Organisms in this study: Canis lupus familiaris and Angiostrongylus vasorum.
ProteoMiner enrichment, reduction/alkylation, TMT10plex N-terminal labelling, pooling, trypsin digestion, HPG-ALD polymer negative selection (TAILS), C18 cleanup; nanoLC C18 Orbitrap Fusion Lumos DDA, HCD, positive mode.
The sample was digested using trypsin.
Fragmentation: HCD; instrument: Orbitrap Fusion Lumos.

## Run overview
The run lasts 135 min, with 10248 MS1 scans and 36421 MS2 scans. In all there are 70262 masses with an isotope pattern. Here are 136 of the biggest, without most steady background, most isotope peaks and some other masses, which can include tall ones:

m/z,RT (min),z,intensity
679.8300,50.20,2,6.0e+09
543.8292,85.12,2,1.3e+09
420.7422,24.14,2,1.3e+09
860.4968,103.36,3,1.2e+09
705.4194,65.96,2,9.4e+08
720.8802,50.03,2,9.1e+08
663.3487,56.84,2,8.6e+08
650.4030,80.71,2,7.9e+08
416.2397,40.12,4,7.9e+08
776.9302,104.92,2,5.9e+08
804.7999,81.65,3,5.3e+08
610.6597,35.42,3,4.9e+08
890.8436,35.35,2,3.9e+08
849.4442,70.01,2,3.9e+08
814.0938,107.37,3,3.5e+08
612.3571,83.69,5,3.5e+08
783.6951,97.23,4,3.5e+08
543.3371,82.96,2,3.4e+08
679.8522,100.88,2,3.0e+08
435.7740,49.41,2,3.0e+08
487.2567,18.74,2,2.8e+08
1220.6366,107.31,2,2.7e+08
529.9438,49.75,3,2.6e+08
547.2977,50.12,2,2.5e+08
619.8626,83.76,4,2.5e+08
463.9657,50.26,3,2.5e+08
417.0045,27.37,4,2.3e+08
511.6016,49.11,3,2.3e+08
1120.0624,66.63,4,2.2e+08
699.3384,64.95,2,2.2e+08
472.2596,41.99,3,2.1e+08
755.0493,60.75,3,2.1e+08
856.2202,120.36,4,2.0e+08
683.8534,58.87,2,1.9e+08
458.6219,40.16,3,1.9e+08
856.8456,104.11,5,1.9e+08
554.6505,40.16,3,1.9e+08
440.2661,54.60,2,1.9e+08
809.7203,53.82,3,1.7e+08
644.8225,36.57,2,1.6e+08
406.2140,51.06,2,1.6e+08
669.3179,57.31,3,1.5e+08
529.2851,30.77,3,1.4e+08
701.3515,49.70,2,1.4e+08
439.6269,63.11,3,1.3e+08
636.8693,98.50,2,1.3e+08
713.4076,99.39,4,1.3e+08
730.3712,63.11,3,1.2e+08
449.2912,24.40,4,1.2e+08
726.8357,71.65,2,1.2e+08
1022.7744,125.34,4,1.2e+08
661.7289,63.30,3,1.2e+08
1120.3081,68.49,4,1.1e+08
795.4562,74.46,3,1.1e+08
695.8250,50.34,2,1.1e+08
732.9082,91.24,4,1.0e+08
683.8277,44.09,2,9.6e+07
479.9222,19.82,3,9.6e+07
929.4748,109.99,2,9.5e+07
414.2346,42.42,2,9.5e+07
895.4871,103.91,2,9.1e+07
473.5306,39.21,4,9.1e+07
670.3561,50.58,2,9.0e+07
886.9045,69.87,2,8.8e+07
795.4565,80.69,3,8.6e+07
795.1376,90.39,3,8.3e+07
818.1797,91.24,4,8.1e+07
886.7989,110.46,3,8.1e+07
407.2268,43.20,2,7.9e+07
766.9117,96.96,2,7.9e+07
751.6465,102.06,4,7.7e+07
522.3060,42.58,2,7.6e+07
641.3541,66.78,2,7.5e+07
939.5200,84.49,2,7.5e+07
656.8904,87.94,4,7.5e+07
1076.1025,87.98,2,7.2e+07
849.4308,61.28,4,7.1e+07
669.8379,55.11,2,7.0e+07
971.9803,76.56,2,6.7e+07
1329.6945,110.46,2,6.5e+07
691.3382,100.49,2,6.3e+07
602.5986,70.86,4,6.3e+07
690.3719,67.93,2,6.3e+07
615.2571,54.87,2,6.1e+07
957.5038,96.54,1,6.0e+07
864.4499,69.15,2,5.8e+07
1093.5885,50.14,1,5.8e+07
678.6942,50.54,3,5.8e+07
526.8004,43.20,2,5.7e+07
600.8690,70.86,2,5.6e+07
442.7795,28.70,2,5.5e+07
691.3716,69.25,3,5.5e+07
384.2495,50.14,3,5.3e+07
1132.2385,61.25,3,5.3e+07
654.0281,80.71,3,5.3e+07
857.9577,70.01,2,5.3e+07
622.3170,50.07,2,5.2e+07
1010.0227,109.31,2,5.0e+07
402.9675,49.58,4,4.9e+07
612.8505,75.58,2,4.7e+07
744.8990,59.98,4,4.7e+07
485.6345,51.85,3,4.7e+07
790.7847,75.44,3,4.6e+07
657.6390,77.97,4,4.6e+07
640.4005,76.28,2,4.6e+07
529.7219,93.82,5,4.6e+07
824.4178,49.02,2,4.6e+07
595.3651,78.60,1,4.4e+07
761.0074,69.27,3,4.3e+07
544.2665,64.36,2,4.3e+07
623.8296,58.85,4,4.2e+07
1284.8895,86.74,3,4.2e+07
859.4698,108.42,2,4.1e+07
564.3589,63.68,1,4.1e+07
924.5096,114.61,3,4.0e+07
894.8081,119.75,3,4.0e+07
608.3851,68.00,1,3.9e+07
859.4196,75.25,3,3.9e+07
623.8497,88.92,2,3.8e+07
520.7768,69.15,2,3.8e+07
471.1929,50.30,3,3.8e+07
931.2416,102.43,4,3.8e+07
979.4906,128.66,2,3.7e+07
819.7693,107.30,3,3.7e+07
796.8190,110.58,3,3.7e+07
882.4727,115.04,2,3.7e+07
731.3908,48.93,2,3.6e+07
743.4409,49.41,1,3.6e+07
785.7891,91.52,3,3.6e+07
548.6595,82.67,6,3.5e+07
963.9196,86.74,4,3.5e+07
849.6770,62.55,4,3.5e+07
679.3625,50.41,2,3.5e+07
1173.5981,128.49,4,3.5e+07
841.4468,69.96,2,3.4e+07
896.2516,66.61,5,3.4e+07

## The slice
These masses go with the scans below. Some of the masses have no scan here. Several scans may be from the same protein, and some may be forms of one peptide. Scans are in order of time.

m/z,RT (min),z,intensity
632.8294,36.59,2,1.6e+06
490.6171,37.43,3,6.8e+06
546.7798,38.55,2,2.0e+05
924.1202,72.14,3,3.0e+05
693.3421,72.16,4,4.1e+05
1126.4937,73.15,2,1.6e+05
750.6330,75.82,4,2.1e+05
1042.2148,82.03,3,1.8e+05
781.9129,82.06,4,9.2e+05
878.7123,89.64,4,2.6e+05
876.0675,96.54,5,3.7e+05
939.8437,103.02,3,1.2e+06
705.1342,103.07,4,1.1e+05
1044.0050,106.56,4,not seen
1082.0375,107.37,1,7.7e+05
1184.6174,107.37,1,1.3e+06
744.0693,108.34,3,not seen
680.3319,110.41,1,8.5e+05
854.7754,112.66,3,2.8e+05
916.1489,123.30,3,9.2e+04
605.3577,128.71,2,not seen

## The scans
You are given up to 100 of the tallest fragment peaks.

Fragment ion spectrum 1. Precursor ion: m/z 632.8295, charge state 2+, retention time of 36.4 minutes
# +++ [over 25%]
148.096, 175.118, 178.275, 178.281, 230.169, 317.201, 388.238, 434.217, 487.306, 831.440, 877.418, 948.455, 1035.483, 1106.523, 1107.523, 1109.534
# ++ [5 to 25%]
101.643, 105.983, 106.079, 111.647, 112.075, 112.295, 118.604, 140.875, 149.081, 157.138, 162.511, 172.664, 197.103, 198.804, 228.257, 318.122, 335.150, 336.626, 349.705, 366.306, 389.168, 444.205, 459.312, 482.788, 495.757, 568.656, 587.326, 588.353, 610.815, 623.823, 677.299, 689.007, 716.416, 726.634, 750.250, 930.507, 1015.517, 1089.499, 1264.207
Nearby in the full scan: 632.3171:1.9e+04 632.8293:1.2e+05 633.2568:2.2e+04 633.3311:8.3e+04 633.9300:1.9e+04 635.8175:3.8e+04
Leading candidate: (+229.16)-SAVTQDVC(+57.02)R
Confidence: confident, 99%
Protein: Complement C1q subcomponent subunit A (C1QA, J9P4B4, Canis lupus)
Labelled peaks:
  175.118 y1
  230.169 whole tag
  317.201 b1
  318.122 y2-NH3
  335.150 y2
  388.238 b2
  434.217 y3
  444.205 internal VTQD
  459.312 a3
  487.306 b3
  588.353 b4
  623.823 p-H2O^2+
  677.299 y5
  716.416 b5
  831.440 b6
  877.418 y7
  930.507 b7
  948.455 y8

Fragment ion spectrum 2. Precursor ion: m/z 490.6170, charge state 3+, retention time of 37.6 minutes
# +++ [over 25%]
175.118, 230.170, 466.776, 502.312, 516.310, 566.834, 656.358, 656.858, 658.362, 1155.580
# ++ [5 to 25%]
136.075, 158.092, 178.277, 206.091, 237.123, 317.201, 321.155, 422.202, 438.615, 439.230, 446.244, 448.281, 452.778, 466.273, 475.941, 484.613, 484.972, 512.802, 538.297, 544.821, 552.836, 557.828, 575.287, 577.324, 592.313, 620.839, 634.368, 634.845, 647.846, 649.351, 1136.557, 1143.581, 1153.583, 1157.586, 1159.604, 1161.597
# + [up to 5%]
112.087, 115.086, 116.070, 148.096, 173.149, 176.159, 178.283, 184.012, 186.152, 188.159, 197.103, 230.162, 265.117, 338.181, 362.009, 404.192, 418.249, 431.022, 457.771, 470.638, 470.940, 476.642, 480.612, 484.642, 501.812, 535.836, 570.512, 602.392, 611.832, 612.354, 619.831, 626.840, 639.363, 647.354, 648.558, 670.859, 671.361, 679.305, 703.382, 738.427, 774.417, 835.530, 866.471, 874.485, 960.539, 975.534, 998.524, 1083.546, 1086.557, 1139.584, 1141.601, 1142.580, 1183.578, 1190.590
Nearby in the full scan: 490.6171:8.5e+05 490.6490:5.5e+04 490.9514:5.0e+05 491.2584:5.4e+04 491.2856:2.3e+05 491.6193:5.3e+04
Leading candidate: (+229.16)-SEEK(+229.16)VTYR
Confidence: confident, 99%
Protein: Complement factor H (CFH, A0A8C0S2A6, Canis lupus)
Labelled peaks:
  112.087 imm R-NH3
  136.075 imm Y
  158.092 y1-NH3
  175.118 y1
  230.170 whole tag
  317.201 b1
  321.155 y2-NH3
  338.181 y2
  418.249 a2
  422.202 y3-NH3
  439.230 y3
  446.244 b2
  448.281 y5^2+
  457.771 b4-H2O^2+
  466.776 b4^2+
  484.613 p-H2O^3+
  512.802 y6^2+
  516.310 b5^2+
  538.297 y4
  557.828 b6-H2O^2+
  566.834 b6^2+
  575.287 b3
  577.324 y7^2+
  639.363 b7-H2O^2+

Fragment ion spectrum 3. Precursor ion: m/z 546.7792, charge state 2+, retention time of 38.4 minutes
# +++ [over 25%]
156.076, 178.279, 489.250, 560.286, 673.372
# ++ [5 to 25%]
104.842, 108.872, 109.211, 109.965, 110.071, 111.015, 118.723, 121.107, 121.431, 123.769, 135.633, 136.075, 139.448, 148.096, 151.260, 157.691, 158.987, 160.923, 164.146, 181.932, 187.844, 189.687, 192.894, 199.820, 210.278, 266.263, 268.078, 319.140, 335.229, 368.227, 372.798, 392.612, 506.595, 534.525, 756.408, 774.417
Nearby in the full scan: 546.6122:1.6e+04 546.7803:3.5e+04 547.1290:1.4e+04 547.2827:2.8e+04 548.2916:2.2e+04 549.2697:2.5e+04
Leading candidate: (+229.16)-SGDAITYH
Confidence: confident, 99%
Protein: Complement factor H (CFH, A0A8C0S2A6, Canis lupus)
Labelled peaks:
  110.071 imm H
  136.075 imm Y
  156.076 y1
  319.140 y2
  489.250 b3
  560.286 b4
  673.372 b5
  756.408 b6-H2O
  774.417 b6

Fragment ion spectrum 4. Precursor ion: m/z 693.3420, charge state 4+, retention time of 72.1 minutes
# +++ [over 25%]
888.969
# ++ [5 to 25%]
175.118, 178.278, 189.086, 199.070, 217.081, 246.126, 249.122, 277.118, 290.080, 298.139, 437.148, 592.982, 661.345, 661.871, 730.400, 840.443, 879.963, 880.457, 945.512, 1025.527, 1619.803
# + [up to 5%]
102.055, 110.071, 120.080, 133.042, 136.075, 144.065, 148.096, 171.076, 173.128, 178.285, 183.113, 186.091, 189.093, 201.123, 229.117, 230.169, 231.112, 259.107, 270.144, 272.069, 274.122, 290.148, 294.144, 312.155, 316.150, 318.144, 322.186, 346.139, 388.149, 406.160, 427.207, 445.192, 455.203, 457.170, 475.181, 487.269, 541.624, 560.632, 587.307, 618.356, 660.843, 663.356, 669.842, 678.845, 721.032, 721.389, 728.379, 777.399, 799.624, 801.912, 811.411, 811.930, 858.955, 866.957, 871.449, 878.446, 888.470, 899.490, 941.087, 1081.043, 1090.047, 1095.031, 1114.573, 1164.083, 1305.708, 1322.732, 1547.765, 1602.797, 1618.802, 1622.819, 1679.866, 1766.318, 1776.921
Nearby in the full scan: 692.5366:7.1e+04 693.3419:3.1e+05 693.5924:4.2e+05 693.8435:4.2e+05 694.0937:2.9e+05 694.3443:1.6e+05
Leading candidate: DTVEFEC(+57.02)IPGYHSK(+229.16)TNNQVFR
Confidence: confident, 99%
Protein: Complement factor H (CFH, A0A8C0S2A6, Canis lupus)
Labelled peaks:
  102.055 imm E
  110.071 imm H
  120.080 imm F
  133.042 imm C(cam)
  136.075 imm Y
  173.128 internal TV-CO
  175.118 y1
  183.113 internal TV-H2O
  189.086 a2
  199.070 b2-H2O
  201.123 internal TV
  217.081 b2
  229.117 internal VE
  230.169 whole tag
  246.126 internal C(+57.02)I-CO
  249.122 internal EF-CO
  259.107 internal EF-H2O
  272.069 internal EC(+57.02)-H2O
  274.122 internal C(+57.02)I
  277.118 internal EF
  290.080 internal EC(+57.02)
  298.139 b3-H2O
  316.150 b3
  318.144 internal PGY
  322.186 y2
  388.149 internal EFE-H2O
  406.160 internal EFE
  437.148 internal FEC(+57.02)
  445.192 b4
  455.203 internal PGYH
  487.269 y10^3+
  541.624 y11^3+
  560.632 y12^3+
  592.982 y13^3+
  618.356 y8^2+
  661.871 y9^2+
  663.356 y5
  721.389 y10-H2O^2+
  730.400 y10^2+
  777.399 y6
  811.930 y11^2+
  840.443 y12^2+
  878.446 y7
  879.963 y13-H2O^2+
  880.457 y13-NH3^2+
  888.969 y13^2+
  899.490 internal PGYHSK(+229.16)
  945.512 y14^2+
  1025.527 y15^2+
  1081.043 y16-H2O^2+
  1090.047 y16^2+
  1305.708 y9-NH3
  1322.732 y9
  1679.866 y12
  1776.921 y13

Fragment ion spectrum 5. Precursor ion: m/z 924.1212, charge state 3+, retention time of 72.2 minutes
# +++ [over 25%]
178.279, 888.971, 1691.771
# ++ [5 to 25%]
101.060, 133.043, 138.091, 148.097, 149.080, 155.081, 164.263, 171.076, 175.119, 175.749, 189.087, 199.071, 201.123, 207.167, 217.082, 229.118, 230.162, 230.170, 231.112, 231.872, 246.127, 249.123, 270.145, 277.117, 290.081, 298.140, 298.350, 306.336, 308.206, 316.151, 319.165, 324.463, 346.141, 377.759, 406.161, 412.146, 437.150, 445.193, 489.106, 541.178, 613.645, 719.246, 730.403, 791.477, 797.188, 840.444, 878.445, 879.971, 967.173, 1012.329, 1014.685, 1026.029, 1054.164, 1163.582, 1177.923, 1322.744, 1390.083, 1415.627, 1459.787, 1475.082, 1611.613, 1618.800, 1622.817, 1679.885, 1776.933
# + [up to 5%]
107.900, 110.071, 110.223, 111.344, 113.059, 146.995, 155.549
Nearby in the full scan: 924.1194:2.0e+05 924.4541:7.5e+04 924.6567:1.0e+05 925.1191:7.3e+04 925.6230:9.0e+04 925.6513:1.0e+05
Same neutral mass as scan 4, at another charge and at about the same time. Shared peaks include scan 4's y1, y7, y9, y10^2+, y12, y12^2+, y13 and y13^2+.
Leading candidate: DTVEFEC(+57.02)IPGYHSK(+229.16)TNNQVFR
Confidence: fairly confident, 90%
Protein: Complement factor H (CFH, A0A8C0S2A6, Canis lupus)
Labelled peaks:
  110.071 imm H
  133.043 imm C(cam)
  175.119 y1
  189.087 a2
  199.071 b2-H2O
  217.082 b2
  230.170 whole tag
  298.140 b3-H2O
  316.151 b3
  406.161 internal EFE
  437.150 internal FEC(+57.02)
  445.193 b4
  730.403 y10^2+
  840.444 y12^2+
  878.445 y7
  879.971 y13-H2O^2+
  888.971 y13^2+
  1163.582 y17^2+
  1322.744 y9
  1459.787 y10
  1679.885 y12
  1776.933 y13

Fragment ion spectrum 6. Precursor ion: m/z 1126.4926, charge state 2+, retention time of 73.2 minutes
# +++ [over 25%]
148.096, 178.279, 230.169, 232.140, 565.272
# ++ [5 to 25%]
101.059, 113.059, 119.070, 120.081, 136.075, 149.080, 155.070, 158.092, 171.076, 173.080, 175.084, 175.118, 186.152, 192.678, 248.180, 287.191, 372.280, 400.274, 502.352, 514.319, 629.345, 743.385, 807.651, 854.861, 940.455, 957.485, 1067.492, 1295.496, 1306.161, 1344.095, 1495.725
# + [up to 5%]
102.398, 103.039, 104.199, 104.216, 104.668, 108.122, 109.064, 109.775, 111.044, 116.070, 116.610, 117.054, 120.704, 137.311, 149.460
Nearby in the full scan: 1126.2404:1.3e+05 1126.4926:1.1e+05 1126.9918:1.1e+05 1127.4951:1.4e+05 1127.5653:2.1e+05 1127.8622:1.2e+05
Leading candidate: (+229.16)-GLNDNVDYEC(+57.02)YDGFEGR
Confidence: confident, 99%
Protein: Complement factor H (CFH, A0A8C0S2A6, Canis lupus)
Labelled peaks:
  120.081 imm F
  136.075 imm Y
  158.092 y1-NH3
  175.118 y1
  230.169 whole tag
  232.140 y2
  287.191 b1
  372.280 a2
  400.274 b2
  514.319 b3
  565.272 y5
  629.345 b4
  743.385 b5
  940.455 b7-NH3
  957.485 b7
  1295.496 y10

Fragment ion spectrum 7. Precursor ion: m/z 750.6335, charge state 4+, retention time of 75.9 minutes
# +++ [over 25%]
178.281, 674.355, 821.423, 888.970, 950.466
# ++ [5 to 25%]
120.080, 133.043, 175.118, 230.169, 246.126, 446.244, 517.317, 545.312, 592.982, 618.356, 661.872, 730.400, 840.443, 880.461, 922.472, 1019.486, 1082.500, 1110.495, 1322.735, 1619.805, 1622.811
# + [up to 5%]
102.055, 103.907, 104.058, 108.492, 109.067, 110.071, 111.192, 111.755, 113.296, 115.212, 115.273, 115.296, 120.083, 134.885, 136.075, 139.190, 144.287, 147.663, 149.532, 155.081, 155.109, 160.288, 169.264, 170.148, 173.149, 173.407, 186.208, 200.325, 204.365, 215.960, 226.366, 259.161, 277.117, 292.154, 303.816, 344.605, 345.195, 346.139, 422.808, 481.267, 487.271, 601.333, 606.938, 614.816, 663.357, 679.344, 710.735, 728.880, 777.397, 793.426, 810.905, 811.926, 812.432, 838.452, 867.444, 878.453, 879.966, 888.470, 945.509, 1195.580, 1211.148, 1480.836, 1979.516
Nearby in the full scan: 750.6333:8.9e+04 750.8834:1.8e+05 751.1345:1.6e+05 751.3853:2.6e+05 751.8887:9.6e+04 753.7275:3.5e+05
Relative to scan 5, this peptide measures about 229.16 Da heavier. Recurring here: scan 5's y1, y7, y9, y10^2+, y12^2+ and y13^2+. Shifted by that mass: scan 5's b2 to 446.244, b3 to 545.312, b4 to 674.355.
Leading candidate: (+229.16)-DTVEFEC(+57.02)IPGYHSK(+229.16)TNNQVFR
Confidence: confident, 99%
Protein: Complement factor H (CFH, A0A8C0S2A6, Canis lupus)
Labelled peaks:
  102.055 imm E
  110.071 imm H
  120.080 imm F
  133.043 imm C(cam)
  136.075 imm Y
  155.081 internal PG
  175.118 y1
  230.169 whole tag
  277.117 internal EF
  345.195 b1
  446.244 b2
  487.271 y10^3+
  517.317 a3
  545.312 b3
  592.982 y13^3+
  618.356 y8^2+
  661.872 y9^2+
  663.357 y5
  674.355 b4
  730.400 y10^2+
  777.397 y6
  793.426 a5
  811.926 y11^2+
  812.432 y11^2+ M+1
  821.423 b5
  840.443 y12^2+
  878.453 y7
  879.966 y13-H2O^2+
  880.461 y13-NH3^2+
  888.970 y13^2+
  922.472 a6
  945.509 y14^2+
  950.466 b6
  1082.500 a7
  1110.495 b7
  1322.735 y9

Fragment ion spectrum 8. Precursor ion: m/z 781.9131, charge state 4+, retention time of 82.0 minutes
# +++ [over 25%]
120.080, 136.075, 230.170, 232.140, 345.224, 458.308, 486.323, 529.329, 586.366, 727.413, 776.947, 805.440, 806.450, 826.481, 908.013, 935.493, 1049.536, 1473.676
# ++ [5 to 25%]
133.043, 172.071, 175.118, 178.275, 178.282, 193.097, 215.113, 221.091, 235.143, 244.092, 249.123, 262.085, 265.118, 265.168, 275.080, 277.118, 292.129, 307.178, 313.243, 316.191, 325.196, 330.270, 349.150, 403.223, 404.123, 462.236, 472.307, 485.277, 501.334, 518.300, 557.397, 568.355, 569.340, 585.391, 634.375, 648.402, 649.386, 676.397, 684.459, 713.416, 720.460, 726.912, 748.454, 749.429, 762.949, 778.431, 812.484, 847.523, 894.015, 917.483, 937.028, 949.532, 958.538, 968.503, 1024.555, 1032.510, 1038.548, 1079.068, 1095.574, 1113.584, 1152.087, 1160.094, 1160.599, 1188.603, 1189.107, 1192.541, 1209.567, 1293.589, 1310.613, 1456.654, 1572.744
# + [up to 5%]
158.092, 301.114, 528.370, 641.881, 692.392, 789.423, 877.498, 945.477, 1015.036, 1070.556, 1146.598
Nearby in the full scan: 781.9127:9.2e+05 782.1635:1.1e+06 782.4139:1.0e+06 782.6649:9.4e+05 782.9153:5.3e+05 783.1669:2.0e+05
Leading candidate: GNK(+229.16)FEYGAK(+229.16)VVYTC(+57.02)NEGYQLIGR
Confidence: confident, 99%
Protein: Complement factor H (CFH, A0A8C0S2A6, Canis lupus)
Labelled peaks:
  120.080 imm F
  133.043 imm C(cam)
  136.075 imm Y
  158.092 y1-NH3
  172.071 b2
  175.118 y1
  193.097 internal YG-CO
  215.113 y2-NH3
  221.091 internal YG
  230.170 whole tag
  232.140 y2
  244.092 internal NE
  249.123 internal FE-CO
  262.085 internal TC(+57.02)
  265.118 internal YT
  265.168 b3^2+
  275.080 internal C(+57.02)N
  277.118 internal FE
  292.129 internal YQ
  301.114 internal NEG
  345.224 y3
  349.150 internal GYQ
  403.223 b5^2+
  404.123 internal C(+57.02)NE
  458.308 y4
  462.236 internal GYQL
  472.307 internal NK(+229.16)
  485.277 b9^3+
  486.323 internal GAK(+229.16)
  501.334 a3
  518.300 b10^3+
  528.370 internal AK(+229.16)V
  529.329 b3
  569.340 y5-NH3
  585.391 internal GAK(+229.16)V
  586.366 y5
  634.375 internal K(+229.16)FE
  648.402 a4
  649.386 internal YGAK(+229.16)
  676.397 b4
  727.413 b9^2+
  749.429 y6
  776.947 b10^2+
  789.423 y7-NH3
  805.440 b5
  806.450 y7
  826.481 b11^2+
  908.013 b12^2+
  917.483 y8-H2O
  935.493 y8
  949.532 b13-H2O^2+
  958.538 b13^2+
  968.503 b6
  1015.036 y15^2+
  1032.510 y9-NH3
  1038.548 b14^2+
  1049.536 y9
  1070.556 y17-NH3^2+
  1079.068 y17^2+
  1095.574 b15^2+
  1152.087 y18-NH3^2+
  1160.094 b16^2+
  1160.599 y18^2+
  1188.603 b17^2+
  1189.107 b17^2+ M+1
  1192.541 y10-NH3
  1209.567 y10
  1293.589 y11-NH3
  1310.613 y11
  1456.654 y12-NH3
  1473.676 y12
  1572.744 y13

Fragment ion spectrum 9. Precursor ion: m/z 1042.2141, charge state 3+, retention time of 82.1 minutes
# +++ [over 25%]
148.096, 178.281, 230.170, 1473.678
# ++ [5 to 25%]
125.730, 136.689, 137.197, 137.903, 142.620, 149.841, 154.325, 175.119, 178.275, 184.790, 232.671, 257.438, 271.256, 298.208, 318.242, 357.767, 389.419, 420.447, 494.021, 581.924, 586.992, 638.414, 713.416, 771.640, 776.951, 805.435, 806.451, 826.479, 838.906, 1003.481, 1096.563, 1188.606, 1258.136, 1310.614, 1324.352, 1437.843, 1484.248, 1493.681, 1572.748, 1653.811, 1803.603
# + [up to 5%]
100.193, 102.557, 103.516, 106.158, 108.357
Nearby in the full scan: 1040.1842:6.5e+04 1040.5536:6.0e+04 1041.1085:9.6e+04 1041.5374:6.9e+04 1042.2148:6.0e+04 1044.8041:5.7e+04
The same neutral mass as scan 8, at another charge and at about the same time. Recurring here: scan 8's b10^2+, b11^2+, b17^2+, y1, y7, y11, y12 and y13.
Leading candidate: GNK(+229.16)FEYGAK(+229.16)VVYTC(+57.02)NEGYQLIGR
Confidence: fairly confident, 90%
Protein: Complement factor H (CFH, A0A8C0S2A6, Canis lupus)
Labelled peaks:
  175.119 y1
  230.170 whole tag
  776.951 b10^2+
  805.435 b5
  806.451 y7
  826.479 b11^2+
  1096.563 b8
  1188.606 b17^2+
  1310.614 y11
  1473.678 y12
  1572.748 y13
  1653.811 y14-H2O

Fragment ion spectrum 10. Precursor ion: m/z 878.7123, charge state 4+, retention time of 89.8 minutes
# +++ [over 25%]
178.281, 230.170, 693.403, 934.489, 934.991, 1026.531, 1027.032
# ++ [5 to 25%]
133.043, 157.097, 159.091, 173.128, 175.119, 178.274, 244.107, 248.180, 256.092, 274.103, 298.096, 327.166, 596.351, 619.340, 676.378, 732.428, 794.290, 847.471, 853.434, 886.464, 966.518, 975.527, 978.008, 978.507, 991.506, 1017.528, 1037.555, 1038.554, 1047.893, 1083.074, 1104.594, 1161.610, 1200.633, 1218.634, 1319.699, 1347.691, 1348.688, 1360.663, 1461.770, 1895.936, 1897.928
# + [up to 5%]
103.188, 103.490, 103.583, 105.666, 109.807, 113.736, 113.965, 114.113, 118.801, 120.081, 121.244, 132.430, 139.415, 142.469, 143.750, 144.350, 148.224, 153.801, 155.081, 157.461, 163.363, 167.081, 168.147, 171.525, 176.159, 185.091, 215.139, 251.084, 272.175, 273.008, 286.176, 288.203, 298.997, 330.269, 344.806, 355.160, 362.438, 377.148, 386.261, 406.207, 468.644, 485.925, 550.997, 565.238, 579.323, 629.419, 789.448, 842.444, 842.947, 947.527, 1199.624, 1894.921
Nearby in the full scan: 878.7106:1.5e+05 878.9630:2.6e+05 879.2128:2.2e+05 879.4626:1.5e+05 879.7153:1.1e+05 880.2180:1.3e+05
Leading candidate: GDTVC(+57.02)TK(+229.16)LGWIPSPSC(+57.02)K(+229.16)EALC(+57.02)PPPNIR
Confidence: confident, 99%
Protein: Complement factor H (CFH, A0A8C0S2A6, Canis lupus)
Labelled peaks:
  133.043 imm C(cam)
  159.091 imm W
  175.119 y1
  230.170 whole tag
  256.092 b3-H2O
  274.103 b3
  288.203 y2
  355.160 b4-H2O
  406.207 internal PPPN
  579.323 y5-NH3
  596.351 y5
  619.340 internal C(+57.02)TK(+229.16)
  629.419 internal TK(+229.16)LG
  676.378 y6-NH3
  693.403 y6
  732.428 internal C(+57.02)TK(+229.16)L
  842.444 y12^2+
  842.947 y12^2+ M+1
  853.434 y7
  886.464 internal PSPSC(+57.02)K(+229.16)
  934.489 y14^2+
  934.991 y14^2+ M+1
  966.518 y8
  978.008 y15^2+
  978.507 y15^2+ M+1
  991.506 b7
  1017.528 y16-H2O^2+
  1026.531 y16^2+
  1027.032 y16^2+ M+1
  1037.555 y9
  1038.554 y9 M+1
  1083.074 y17^2+
  1104.594 b8
  1161.610 b9
  1319.699 a10
  1347.691 b10
  1348.688 b10 M+1

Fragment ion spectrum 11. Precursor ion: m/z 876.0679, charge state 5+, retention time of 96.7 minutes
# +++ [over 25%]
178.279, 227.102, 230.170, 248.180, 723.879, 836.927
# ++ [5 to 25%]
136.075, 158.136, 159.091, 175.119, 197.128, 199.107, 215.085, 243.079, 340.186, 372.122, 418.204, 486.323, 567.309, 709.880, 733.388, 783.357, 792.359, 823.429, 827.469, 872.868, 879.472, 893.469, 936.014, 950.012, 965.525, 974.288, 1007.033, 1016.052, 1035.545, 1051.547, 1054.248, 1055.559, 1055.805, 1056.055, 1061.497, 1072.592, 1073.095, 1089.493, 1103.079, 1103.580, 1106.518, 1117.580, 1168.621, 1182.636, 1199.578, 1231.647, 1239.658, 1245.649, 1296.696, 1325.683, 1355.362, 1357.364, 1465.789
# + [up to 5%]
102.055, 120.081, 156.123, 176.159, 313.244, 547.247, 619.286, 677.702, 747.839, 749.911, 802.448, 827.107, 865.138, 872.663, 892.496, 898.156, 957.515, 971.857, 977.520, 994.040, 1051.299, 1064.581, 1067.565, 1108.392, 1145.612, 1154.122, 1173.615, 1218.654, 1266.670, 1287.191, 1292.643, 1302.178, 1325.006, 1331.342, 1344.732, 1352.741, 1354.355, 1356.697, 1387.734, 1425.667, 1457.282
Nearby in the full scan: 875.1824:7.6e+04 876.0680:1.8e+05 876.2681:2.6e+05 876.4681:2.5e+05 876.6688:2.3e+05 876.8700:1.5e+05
Leading candidate: (+229.16)-C(+57.02)VEISC(+57.02)Q(-17.03)K(+229.16)PEIINGYLTFEK(+229.16)QTYK(+229.16)ENER
Confidence: leaning, 70%
Protein: Complement factor H (CFH, A0A8C0S2A6, Canis lupus), if the peptide is right
Labelled peaks:
  102.055 imm E
  120.081 imm F
  136.075 imm Y
  175.119 y1
  230.170 whole tag
  340.186 internal PEI
  418.204 y3
  547.247 y4
  677.702 y12^3+
  723.879 b8^2+
  827.469 y9^2+
  836.927 b10^2+
  872.663 p-NH3^5+
  872.868 p-NH3^5+ M+1
  893.469 b11^2+
  950.012 b12^2+
  965.525 y11^2+
  977.520 y20^3+
  1007.033 b13^2+
  1016.052 y12^2+
  1035.545 b14^2+
  1061.497 a7
  1067.565 y6
  1072.592 y13^2+
  1073.095 y13^2+ M+1
  1089.493 b7
  1145.612 y14-NH3^2+
  1154.122 y14^2+
  1168.621 y7
  1173.615 b16^2+
  1182.636 y15^2+
  1239.658 y16^2+
  1287.191 y17-H2O^2+
  1352.741 y18^2+
  1457.282 y20-NH3^2+
  1465.789 y20^2+

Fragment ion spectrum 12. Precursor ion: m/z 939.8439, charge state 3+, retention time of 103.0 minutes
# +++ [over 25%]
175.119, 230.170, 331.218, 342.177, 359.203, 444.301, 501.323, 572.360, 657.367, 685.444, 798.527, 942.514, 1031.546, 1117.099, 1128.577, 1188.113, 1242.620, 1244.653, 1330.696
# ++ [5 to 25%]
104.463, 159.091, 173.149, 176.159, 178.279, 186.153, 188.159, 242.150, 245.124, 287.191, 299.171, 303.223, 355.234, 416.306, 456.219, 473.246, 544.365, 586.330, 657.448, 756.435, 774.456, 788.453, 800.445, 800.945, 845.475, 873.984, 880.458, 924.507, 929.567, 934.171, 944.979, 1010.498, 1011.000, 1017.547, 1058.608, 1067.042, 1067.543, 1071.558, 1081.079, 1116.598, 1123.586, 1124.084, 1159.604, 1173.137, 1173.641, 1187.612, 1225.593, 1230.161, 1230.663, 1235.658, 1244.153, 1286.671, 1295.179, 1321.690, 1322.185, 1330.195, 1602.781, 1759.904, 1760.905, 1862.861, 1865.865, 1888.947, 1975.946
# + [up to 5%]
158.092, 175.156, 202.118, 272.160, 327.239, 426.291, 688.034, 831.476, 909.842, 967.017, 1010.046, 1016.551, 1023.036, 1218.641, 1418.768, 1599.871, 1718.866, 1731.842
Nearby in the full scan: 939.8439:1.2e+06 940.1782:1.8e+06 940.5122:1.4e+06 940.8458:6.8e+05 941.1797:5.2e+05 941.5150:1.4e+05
Leading candidate: (+229.16)-TLGAIIMEC(+57.02)K(+229.16)NGEWVALNPSR
Confidence: confident, 99%
Protein: Complement factor H (CFH, A0A8C0S2A6, Canis lupus)
Labelled peaks:
  158.092 y1-NH3
  159.091 imm W
  175.119 y1
  230.170 whole tag
  242.150 internal LGA
  245.124 y2-NH3
  299.171 internal ALN
  303.223 a1
  331.218 b1
  342.177 y3-NH3
  355.234 internal LGAI
  359.203 y3
  416.306 a2
  426.291 b2-H2O
  444.301 b2
  456.219 y4-NH3
  473.246 y4
  501.323 b3
  544.365 a4
  572.360 b4
  586.330 y5
  657.367 y6
  657.448 a5
  685.444 b5
  756.435 y7
  788.453 b10^2+
  798.527 b6
  800.445 y12^2+
  800.945 y12^2+ M+1
  845.475 b11^2+
  873.984 b12^2+
  880.458 y13^2+
  924.507 y8-H2O
  929.567 b7
  934.171 p-NH3^3+
  942.514 y8
  944.979 y14^2+
  1010.498 y15^2+
  1011.000 y15^2+ M+1
  1023.036 b14-NH3^2+
  1031.546 b14^2+
  1058.608 b8
  1067.042 y16^2+
  1067.543 y16^2+ M+1
  1071.558 y9
  1081.079 b15^2+
  1116.598 b16^2+
  1117.099 b16^2+ M+1
  1123.586 y17^2+
  1124.084 y17^2+ M+1
  1128.577 y10
  1173.137 b17^2+
  1173.641 b17^2+ M+1
  1187.612 y19^2+
  1188.113 y19^2+ M+1
  1218.641 b9
  1225.593 y11-NH3
  1230.161 b18^2+
  1230.663 b18^2+ M+1
  1242.620 y11
  1244.153 y20^2+
  1244.653 y20^2+ M+1
  1599.871 y12
  1759.904 y13
  1760.905 y13 M+1
  1888.947 y14

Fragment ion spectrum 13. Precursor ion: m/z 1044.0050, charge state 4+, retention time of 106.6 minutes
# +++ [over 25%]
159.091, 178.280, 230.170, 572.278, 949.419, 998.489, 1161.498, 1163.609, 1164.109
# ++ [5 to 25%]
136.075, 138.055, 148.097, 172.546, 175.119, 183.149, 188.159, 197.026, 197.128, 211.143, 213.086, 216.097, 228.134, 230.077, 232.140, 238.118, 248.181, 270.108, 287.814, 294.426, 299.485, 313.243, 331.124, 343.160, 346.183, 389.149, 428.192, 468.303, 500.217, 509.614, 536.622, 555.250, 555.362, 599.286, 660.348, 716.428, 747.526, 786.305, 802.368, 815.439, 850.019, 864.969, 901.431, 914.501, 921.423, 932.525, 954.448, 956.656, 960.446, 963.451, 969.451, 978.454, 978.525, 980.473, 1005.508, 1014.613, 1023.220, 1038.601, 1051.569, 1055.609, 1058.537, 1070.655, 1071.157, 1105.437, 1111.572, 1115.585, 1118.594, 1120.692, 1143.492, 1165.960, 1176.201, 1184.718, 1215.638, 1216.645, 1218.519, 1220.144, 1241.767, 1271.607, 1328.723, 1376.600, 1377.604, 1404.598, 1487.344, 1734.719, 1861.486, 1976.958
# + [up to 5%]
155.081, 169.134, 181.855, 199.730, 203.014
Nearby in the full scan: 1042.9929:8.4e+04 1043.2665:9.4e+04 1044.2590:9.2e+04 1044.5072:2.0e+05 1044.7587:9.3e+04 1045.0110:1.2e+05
Leading candidate: INFREC(+57.02)EPDGWTNDIPIC(+57.02)EVVK(+229.16)C(+57.02)LPVTEPENGR
Confidence: confident, 99%
Protein: Complement factor H (CFH, A0A8C0S2A6, Canis lupus)
Labelled peaks:
  159.091 imm W
  175.119 y1
  228.134 b2
  230.170 whole tag
  232.140 y2
  238.118 y4^2+
  270.108 internal PDG
  331.124 internal TND
  343.160 internal NDI
  346.183 y3
  389.149 internal C(+57.02)EV
  500.217 internal PIC(+57.02)E
  555.250 y5-NH3
  572.278 y5
  599.286 internal PIC(+57.02)EV
  660.348 b5
  716.428 internal VVK(+229.16)C(+57.02)
  802.368 y7
  901.431 y8
  921.423 a7
  949.419 b7
  978.525 y15^2+
  980.473 y9-H2O
  998.489 y9
  1058.537 y16^2+
  1111.572 y10
  1143.492 b9-H2O
  1161.498 b9
  1163.609 y18^2+
  1164.109 y18^2+ M+1
  1218.519 b10
  1220.144 y19^2+
  1271.607 y11
  1376.600 a11
  1377.604 a11 M+1
  1404.598 b11
  1734.719 b14

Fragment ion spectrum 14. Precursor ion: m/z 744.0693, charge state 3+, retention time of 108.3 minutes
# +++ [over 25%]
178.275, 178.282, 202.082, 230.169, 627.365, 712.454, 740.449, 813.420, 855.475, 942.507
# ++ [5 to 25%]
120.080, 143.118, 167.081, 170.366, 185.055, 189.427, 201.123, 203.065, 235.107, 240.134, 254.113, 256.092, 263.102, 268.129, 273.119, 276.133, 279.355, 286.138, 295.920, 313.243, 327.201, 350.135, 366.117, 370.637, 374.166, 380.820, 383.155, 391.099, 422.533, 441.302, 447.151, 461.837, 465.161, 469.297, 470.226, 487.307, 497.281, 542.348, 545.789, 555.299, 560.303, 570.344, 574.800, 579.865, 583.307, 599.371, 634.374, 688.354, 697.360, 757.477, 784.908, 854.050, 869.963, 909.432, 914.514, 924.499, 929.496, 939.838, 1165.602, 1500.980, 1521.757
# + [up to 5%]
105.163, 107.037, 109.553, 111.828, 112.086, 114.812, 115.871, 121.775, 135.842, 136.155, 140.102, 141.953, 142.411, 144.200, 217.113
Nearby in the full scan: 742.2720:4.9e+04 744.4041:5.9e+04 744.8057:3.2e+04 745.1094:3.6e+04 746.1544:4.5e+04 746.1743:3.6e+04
Leading candidate: (+229.16)-SLGFC(+57.02)DTNSK(+229.16)GIFQVV
Confidence: leaning, 65%
Protein: Complement C1q subcomponent subunit A (C1QA, J9P4B4, Canis lupus), if the peptide is right
Labelled peaks:
  120.080 imm F
  230.169 whole tag
  327.201 y3-H2O
  469.297 b3-H2O
  487.307 b3
  634.374 b4
  784.908 b10^2+
  813.420 b11^2+
  869.963 b12^2+
  909.432 b6

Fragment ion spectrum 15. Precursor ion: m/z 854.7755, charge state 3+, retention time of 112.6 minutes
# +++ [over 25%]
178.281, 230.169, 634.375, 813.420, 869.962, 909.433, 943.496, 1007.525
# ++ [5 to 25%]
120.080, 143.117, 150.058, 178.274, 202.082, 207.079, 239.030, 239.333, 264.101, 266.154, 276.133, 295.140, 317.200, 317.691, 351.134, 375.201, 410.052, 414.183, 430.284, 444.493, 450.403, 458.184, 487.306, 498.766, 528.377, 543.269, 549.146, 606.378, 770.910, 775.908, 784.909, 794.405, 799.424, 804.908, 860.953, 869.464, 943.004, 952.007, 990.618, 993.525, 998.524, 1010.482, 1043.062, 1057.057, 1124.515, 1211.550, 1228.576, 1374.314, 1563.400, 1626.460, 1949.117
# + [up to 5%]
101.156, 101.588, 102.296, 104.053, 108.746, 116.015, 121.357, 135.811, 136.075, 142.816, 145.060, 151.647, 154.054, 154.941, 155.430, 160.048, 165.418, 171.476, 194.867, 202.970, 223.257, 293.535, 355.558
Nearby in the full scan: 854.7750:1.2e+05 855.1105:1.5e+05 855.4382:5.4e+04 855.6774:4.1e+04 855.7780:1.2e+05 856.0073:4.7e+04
Leading candidate: (+229.16)-SLGFC(+57.02)DTNSK(+229.16)GIFQVVSGGM
Confidence: confident, 99%
Protein: Complement C1q subcomponent subunit A (C1QA, J9P4B4, Canis lupus)
Labelled peaks:
  104.053 imm M
  120.080 imm F
  145.060 internal SG
  150.058 y1
  202.082 internal NS
  207.079 y2
  230.169 whole tag
  264.101 y3
  276.133 internal FQ
  317.200 b1
  351.134 y4
  375.201 internal FQV
  430.284 b2
  487.306 b3
  606.378 a4
  634.375 b4
  775.908 b10-H2O^2+
  784.909 b10^2+
  794.405 b5
  804.908 b11-NH3^2+
  813.420 b11^2+
  860.953 b12-H2O^2+
  869.962 b12^2+
  909.433 b6
  943.496 b13^2+
  998.524 b14-H2O^2+
  1007.525 b14^2+
  1010.482 b7
  1057.057 b15^2+
  1124.515 b8
  1211.550 b9

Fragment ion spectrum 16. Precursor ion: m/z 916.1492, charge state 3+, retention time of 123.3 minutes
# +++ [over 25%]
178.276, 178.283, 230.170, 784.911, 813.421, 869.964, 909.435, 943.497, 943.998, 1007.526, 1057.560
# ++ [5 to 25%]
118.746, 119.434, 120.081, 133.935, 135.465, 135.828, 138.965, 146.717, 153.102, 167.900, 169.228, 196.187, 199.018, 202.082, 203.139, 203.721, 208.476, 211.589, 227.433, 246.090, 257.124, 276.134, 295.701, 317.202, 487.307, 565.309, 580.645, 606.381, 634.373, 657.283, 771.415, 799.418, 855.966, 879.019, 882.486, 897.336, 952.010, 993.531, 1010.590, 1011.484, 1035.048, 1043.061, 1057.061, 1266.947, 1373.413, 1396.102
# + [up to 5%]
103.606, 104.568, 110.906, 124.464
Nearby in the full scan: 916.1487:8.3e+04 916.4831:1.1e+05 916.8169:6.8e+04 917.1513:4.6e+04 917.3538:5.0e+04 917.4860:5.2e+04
Against scan 15, the neutral mass is about 184.12 Da heavier. Recurring here: scan 15's b4, b6, b10^2+, b11^2+, b12^2+, b13^2+, b14^2+ and b15^2+.
Leading candidate: (+229.16)-SLGFC(+57.02)DTNSK(+229.16)GIFQVVSGGMAL
Confidence: confident, 99%
Protein: Complement C1q subcomponent subunit A (C1QA, J9P4B4, Canis lupus)
Labelled peaks:
  120.081 imm F
  202.082 internal SGG
  203.139 y2
  230.170 whole tag
  246.090 internal GGM
  317.202 b1
  487.307 b3
  606.381 a4
  634.373 b4
  784.911 b10^2+
  813.421 b11^2+
  869.964 b12^2+
  909.435 b6
  943.497 b13^2+
  943.998 b13^2+ M+1
  1007.526 b14^2+
  1057.061 b15^2+
  1057.560 b15^2+ M+1

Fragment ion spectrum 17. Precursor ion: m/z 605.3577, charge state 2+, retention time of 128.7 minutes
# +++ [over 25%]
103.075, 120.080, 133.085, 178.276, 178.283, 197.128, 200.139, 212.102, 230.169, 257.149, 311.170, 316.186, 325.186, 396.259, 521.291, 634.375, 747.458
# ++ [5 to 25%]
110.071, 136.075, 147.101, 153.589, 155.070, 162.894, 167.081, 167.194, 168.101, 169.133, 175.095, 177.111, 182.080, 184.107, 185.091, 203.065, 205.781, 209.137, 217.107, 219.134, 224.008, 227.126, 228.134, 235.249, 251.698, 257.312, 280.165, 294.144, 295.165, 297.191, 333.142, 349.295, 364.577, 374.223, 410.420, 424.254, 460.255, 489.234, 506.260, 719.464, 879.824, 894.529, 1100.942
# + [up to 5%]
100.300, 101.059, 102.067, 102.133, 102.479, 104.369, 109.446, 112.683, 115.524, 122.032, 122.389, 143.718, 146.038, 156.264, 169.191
Leading candidate: (+229.16)-SGFLIFPSL
Confidence: confident, 98%
Protein: Complement C1q subcomponent subunit A (C1QA, J9P4B4, Canis lupus)
Labelled peaks:
  120.080 imm F
  219.134 y2
  230.169 whole tag
  316.186 y3
  374.223 b2
  521.291 b3
  634.375 b4
  719.464 a5
  747.458 b5
  894.529 b6

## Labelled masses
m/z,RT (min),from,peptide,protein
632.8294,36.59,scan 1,(+229.16)-SAVTQDVC(+57.02)R,C1QA
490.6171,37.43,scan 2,(+229.16)-SEEK(+229.16)VTYR,CFH
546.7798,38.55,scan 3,(+229.16)-SGDAITYH,CFH
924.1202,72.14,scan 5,DTVEFEC(+57.02)IPGYHSK(+229.16)TNNQVFR,CFH
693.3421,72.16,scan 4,DTVEFEC(+57.02)IPGYHSK(+229.16)TNNQVFR,CFH
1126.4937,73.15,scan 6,(+229.16)-GLNDNVDYEC(+57.02)YDGFEGR,CFH
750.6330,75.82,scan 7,(+229.16)-DTVEFEC(+57.02)IPGYHSK(+229.16)TNNQVFR,CFH
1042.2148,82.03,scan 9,GNK(+229.16)FEYGAK(+229.16)VVYTC(+57.02)NEGYQLIGR,CFH
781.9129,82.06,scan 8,GNK(+229.16)FEYGAK(+229.16)VVYTC(+57.02)NEGYQLIGR,CFH
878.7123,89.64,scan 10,GDTVC(+57.02)TK(+229.16)LGWIPSPSC(+57.02)K(+229.16)EALC(+57.02)PPPNIR,CFH
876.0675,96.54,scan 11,(+229.16)-C(+57.02)VEISC(+57.02)Q(-17.03)K(+229.16)PEIINGYLTFEK(+229.16)QTYK(+229.16)ENER (uncertain),"CFH, if the peptide is right"
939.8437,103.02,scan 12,(+229.16)-TLGAIIMEC(+57.02)K(+229.16)NGEWVALNPSR,CFH
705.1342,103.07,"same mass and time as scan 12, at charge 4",(+229.16)-TLGAIIMEC(+57.02)K(+229.16)NGEWVALNPSR,CFH
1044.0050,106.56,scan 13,INFREC(+57.02)EPDGWTNDIPIC(+57.02)EVVK(+229.16)C(+57.02)LPVTEPENGR,CFH
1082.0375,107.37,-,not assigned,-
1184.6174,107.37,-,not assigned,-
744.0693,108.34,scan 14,(+229.16)-SLGFC(+57.02)DTNSK(+229.16)GIFQVV (uncertain),"C1QA, if the peptide is right"
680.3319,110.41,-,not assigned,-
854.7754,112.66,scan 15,(+229.16)-SLGFC(+57.02)DTNSK(+229.16)GIFQVVSGGM,C1QA
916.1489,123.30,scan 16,(+229.16)-SLGFC(+57.02)DTNSK(+229.16)GIFQVVSGGMAL,C1QA
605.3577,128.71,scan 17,(+229.16)-SGFLIFPSL,C1QA

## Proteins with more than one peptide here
- Scans 1, 15, 16 and 17: 4 peptides of Complement C1q subcomponent subunit A (C1QA, J9P4B4, Canis lupus). These scans cover residues 38-46, 205-226 and 256-264 of its 264 residues. Scan 14 may belong here too.
- Scans 2, 3, 4, 5, 6, 7, 8, 9, 10, 12 and 13: 8 peptides of Complement factor H (CFH, A0A8C0S2A6, Canis lupus). These scans cover residues 58-78, 101-156, 247-273, 286-293, 524-540, 1015-1022 and 1199-1219 of its 1233 residues. Scan 11 may belong here too.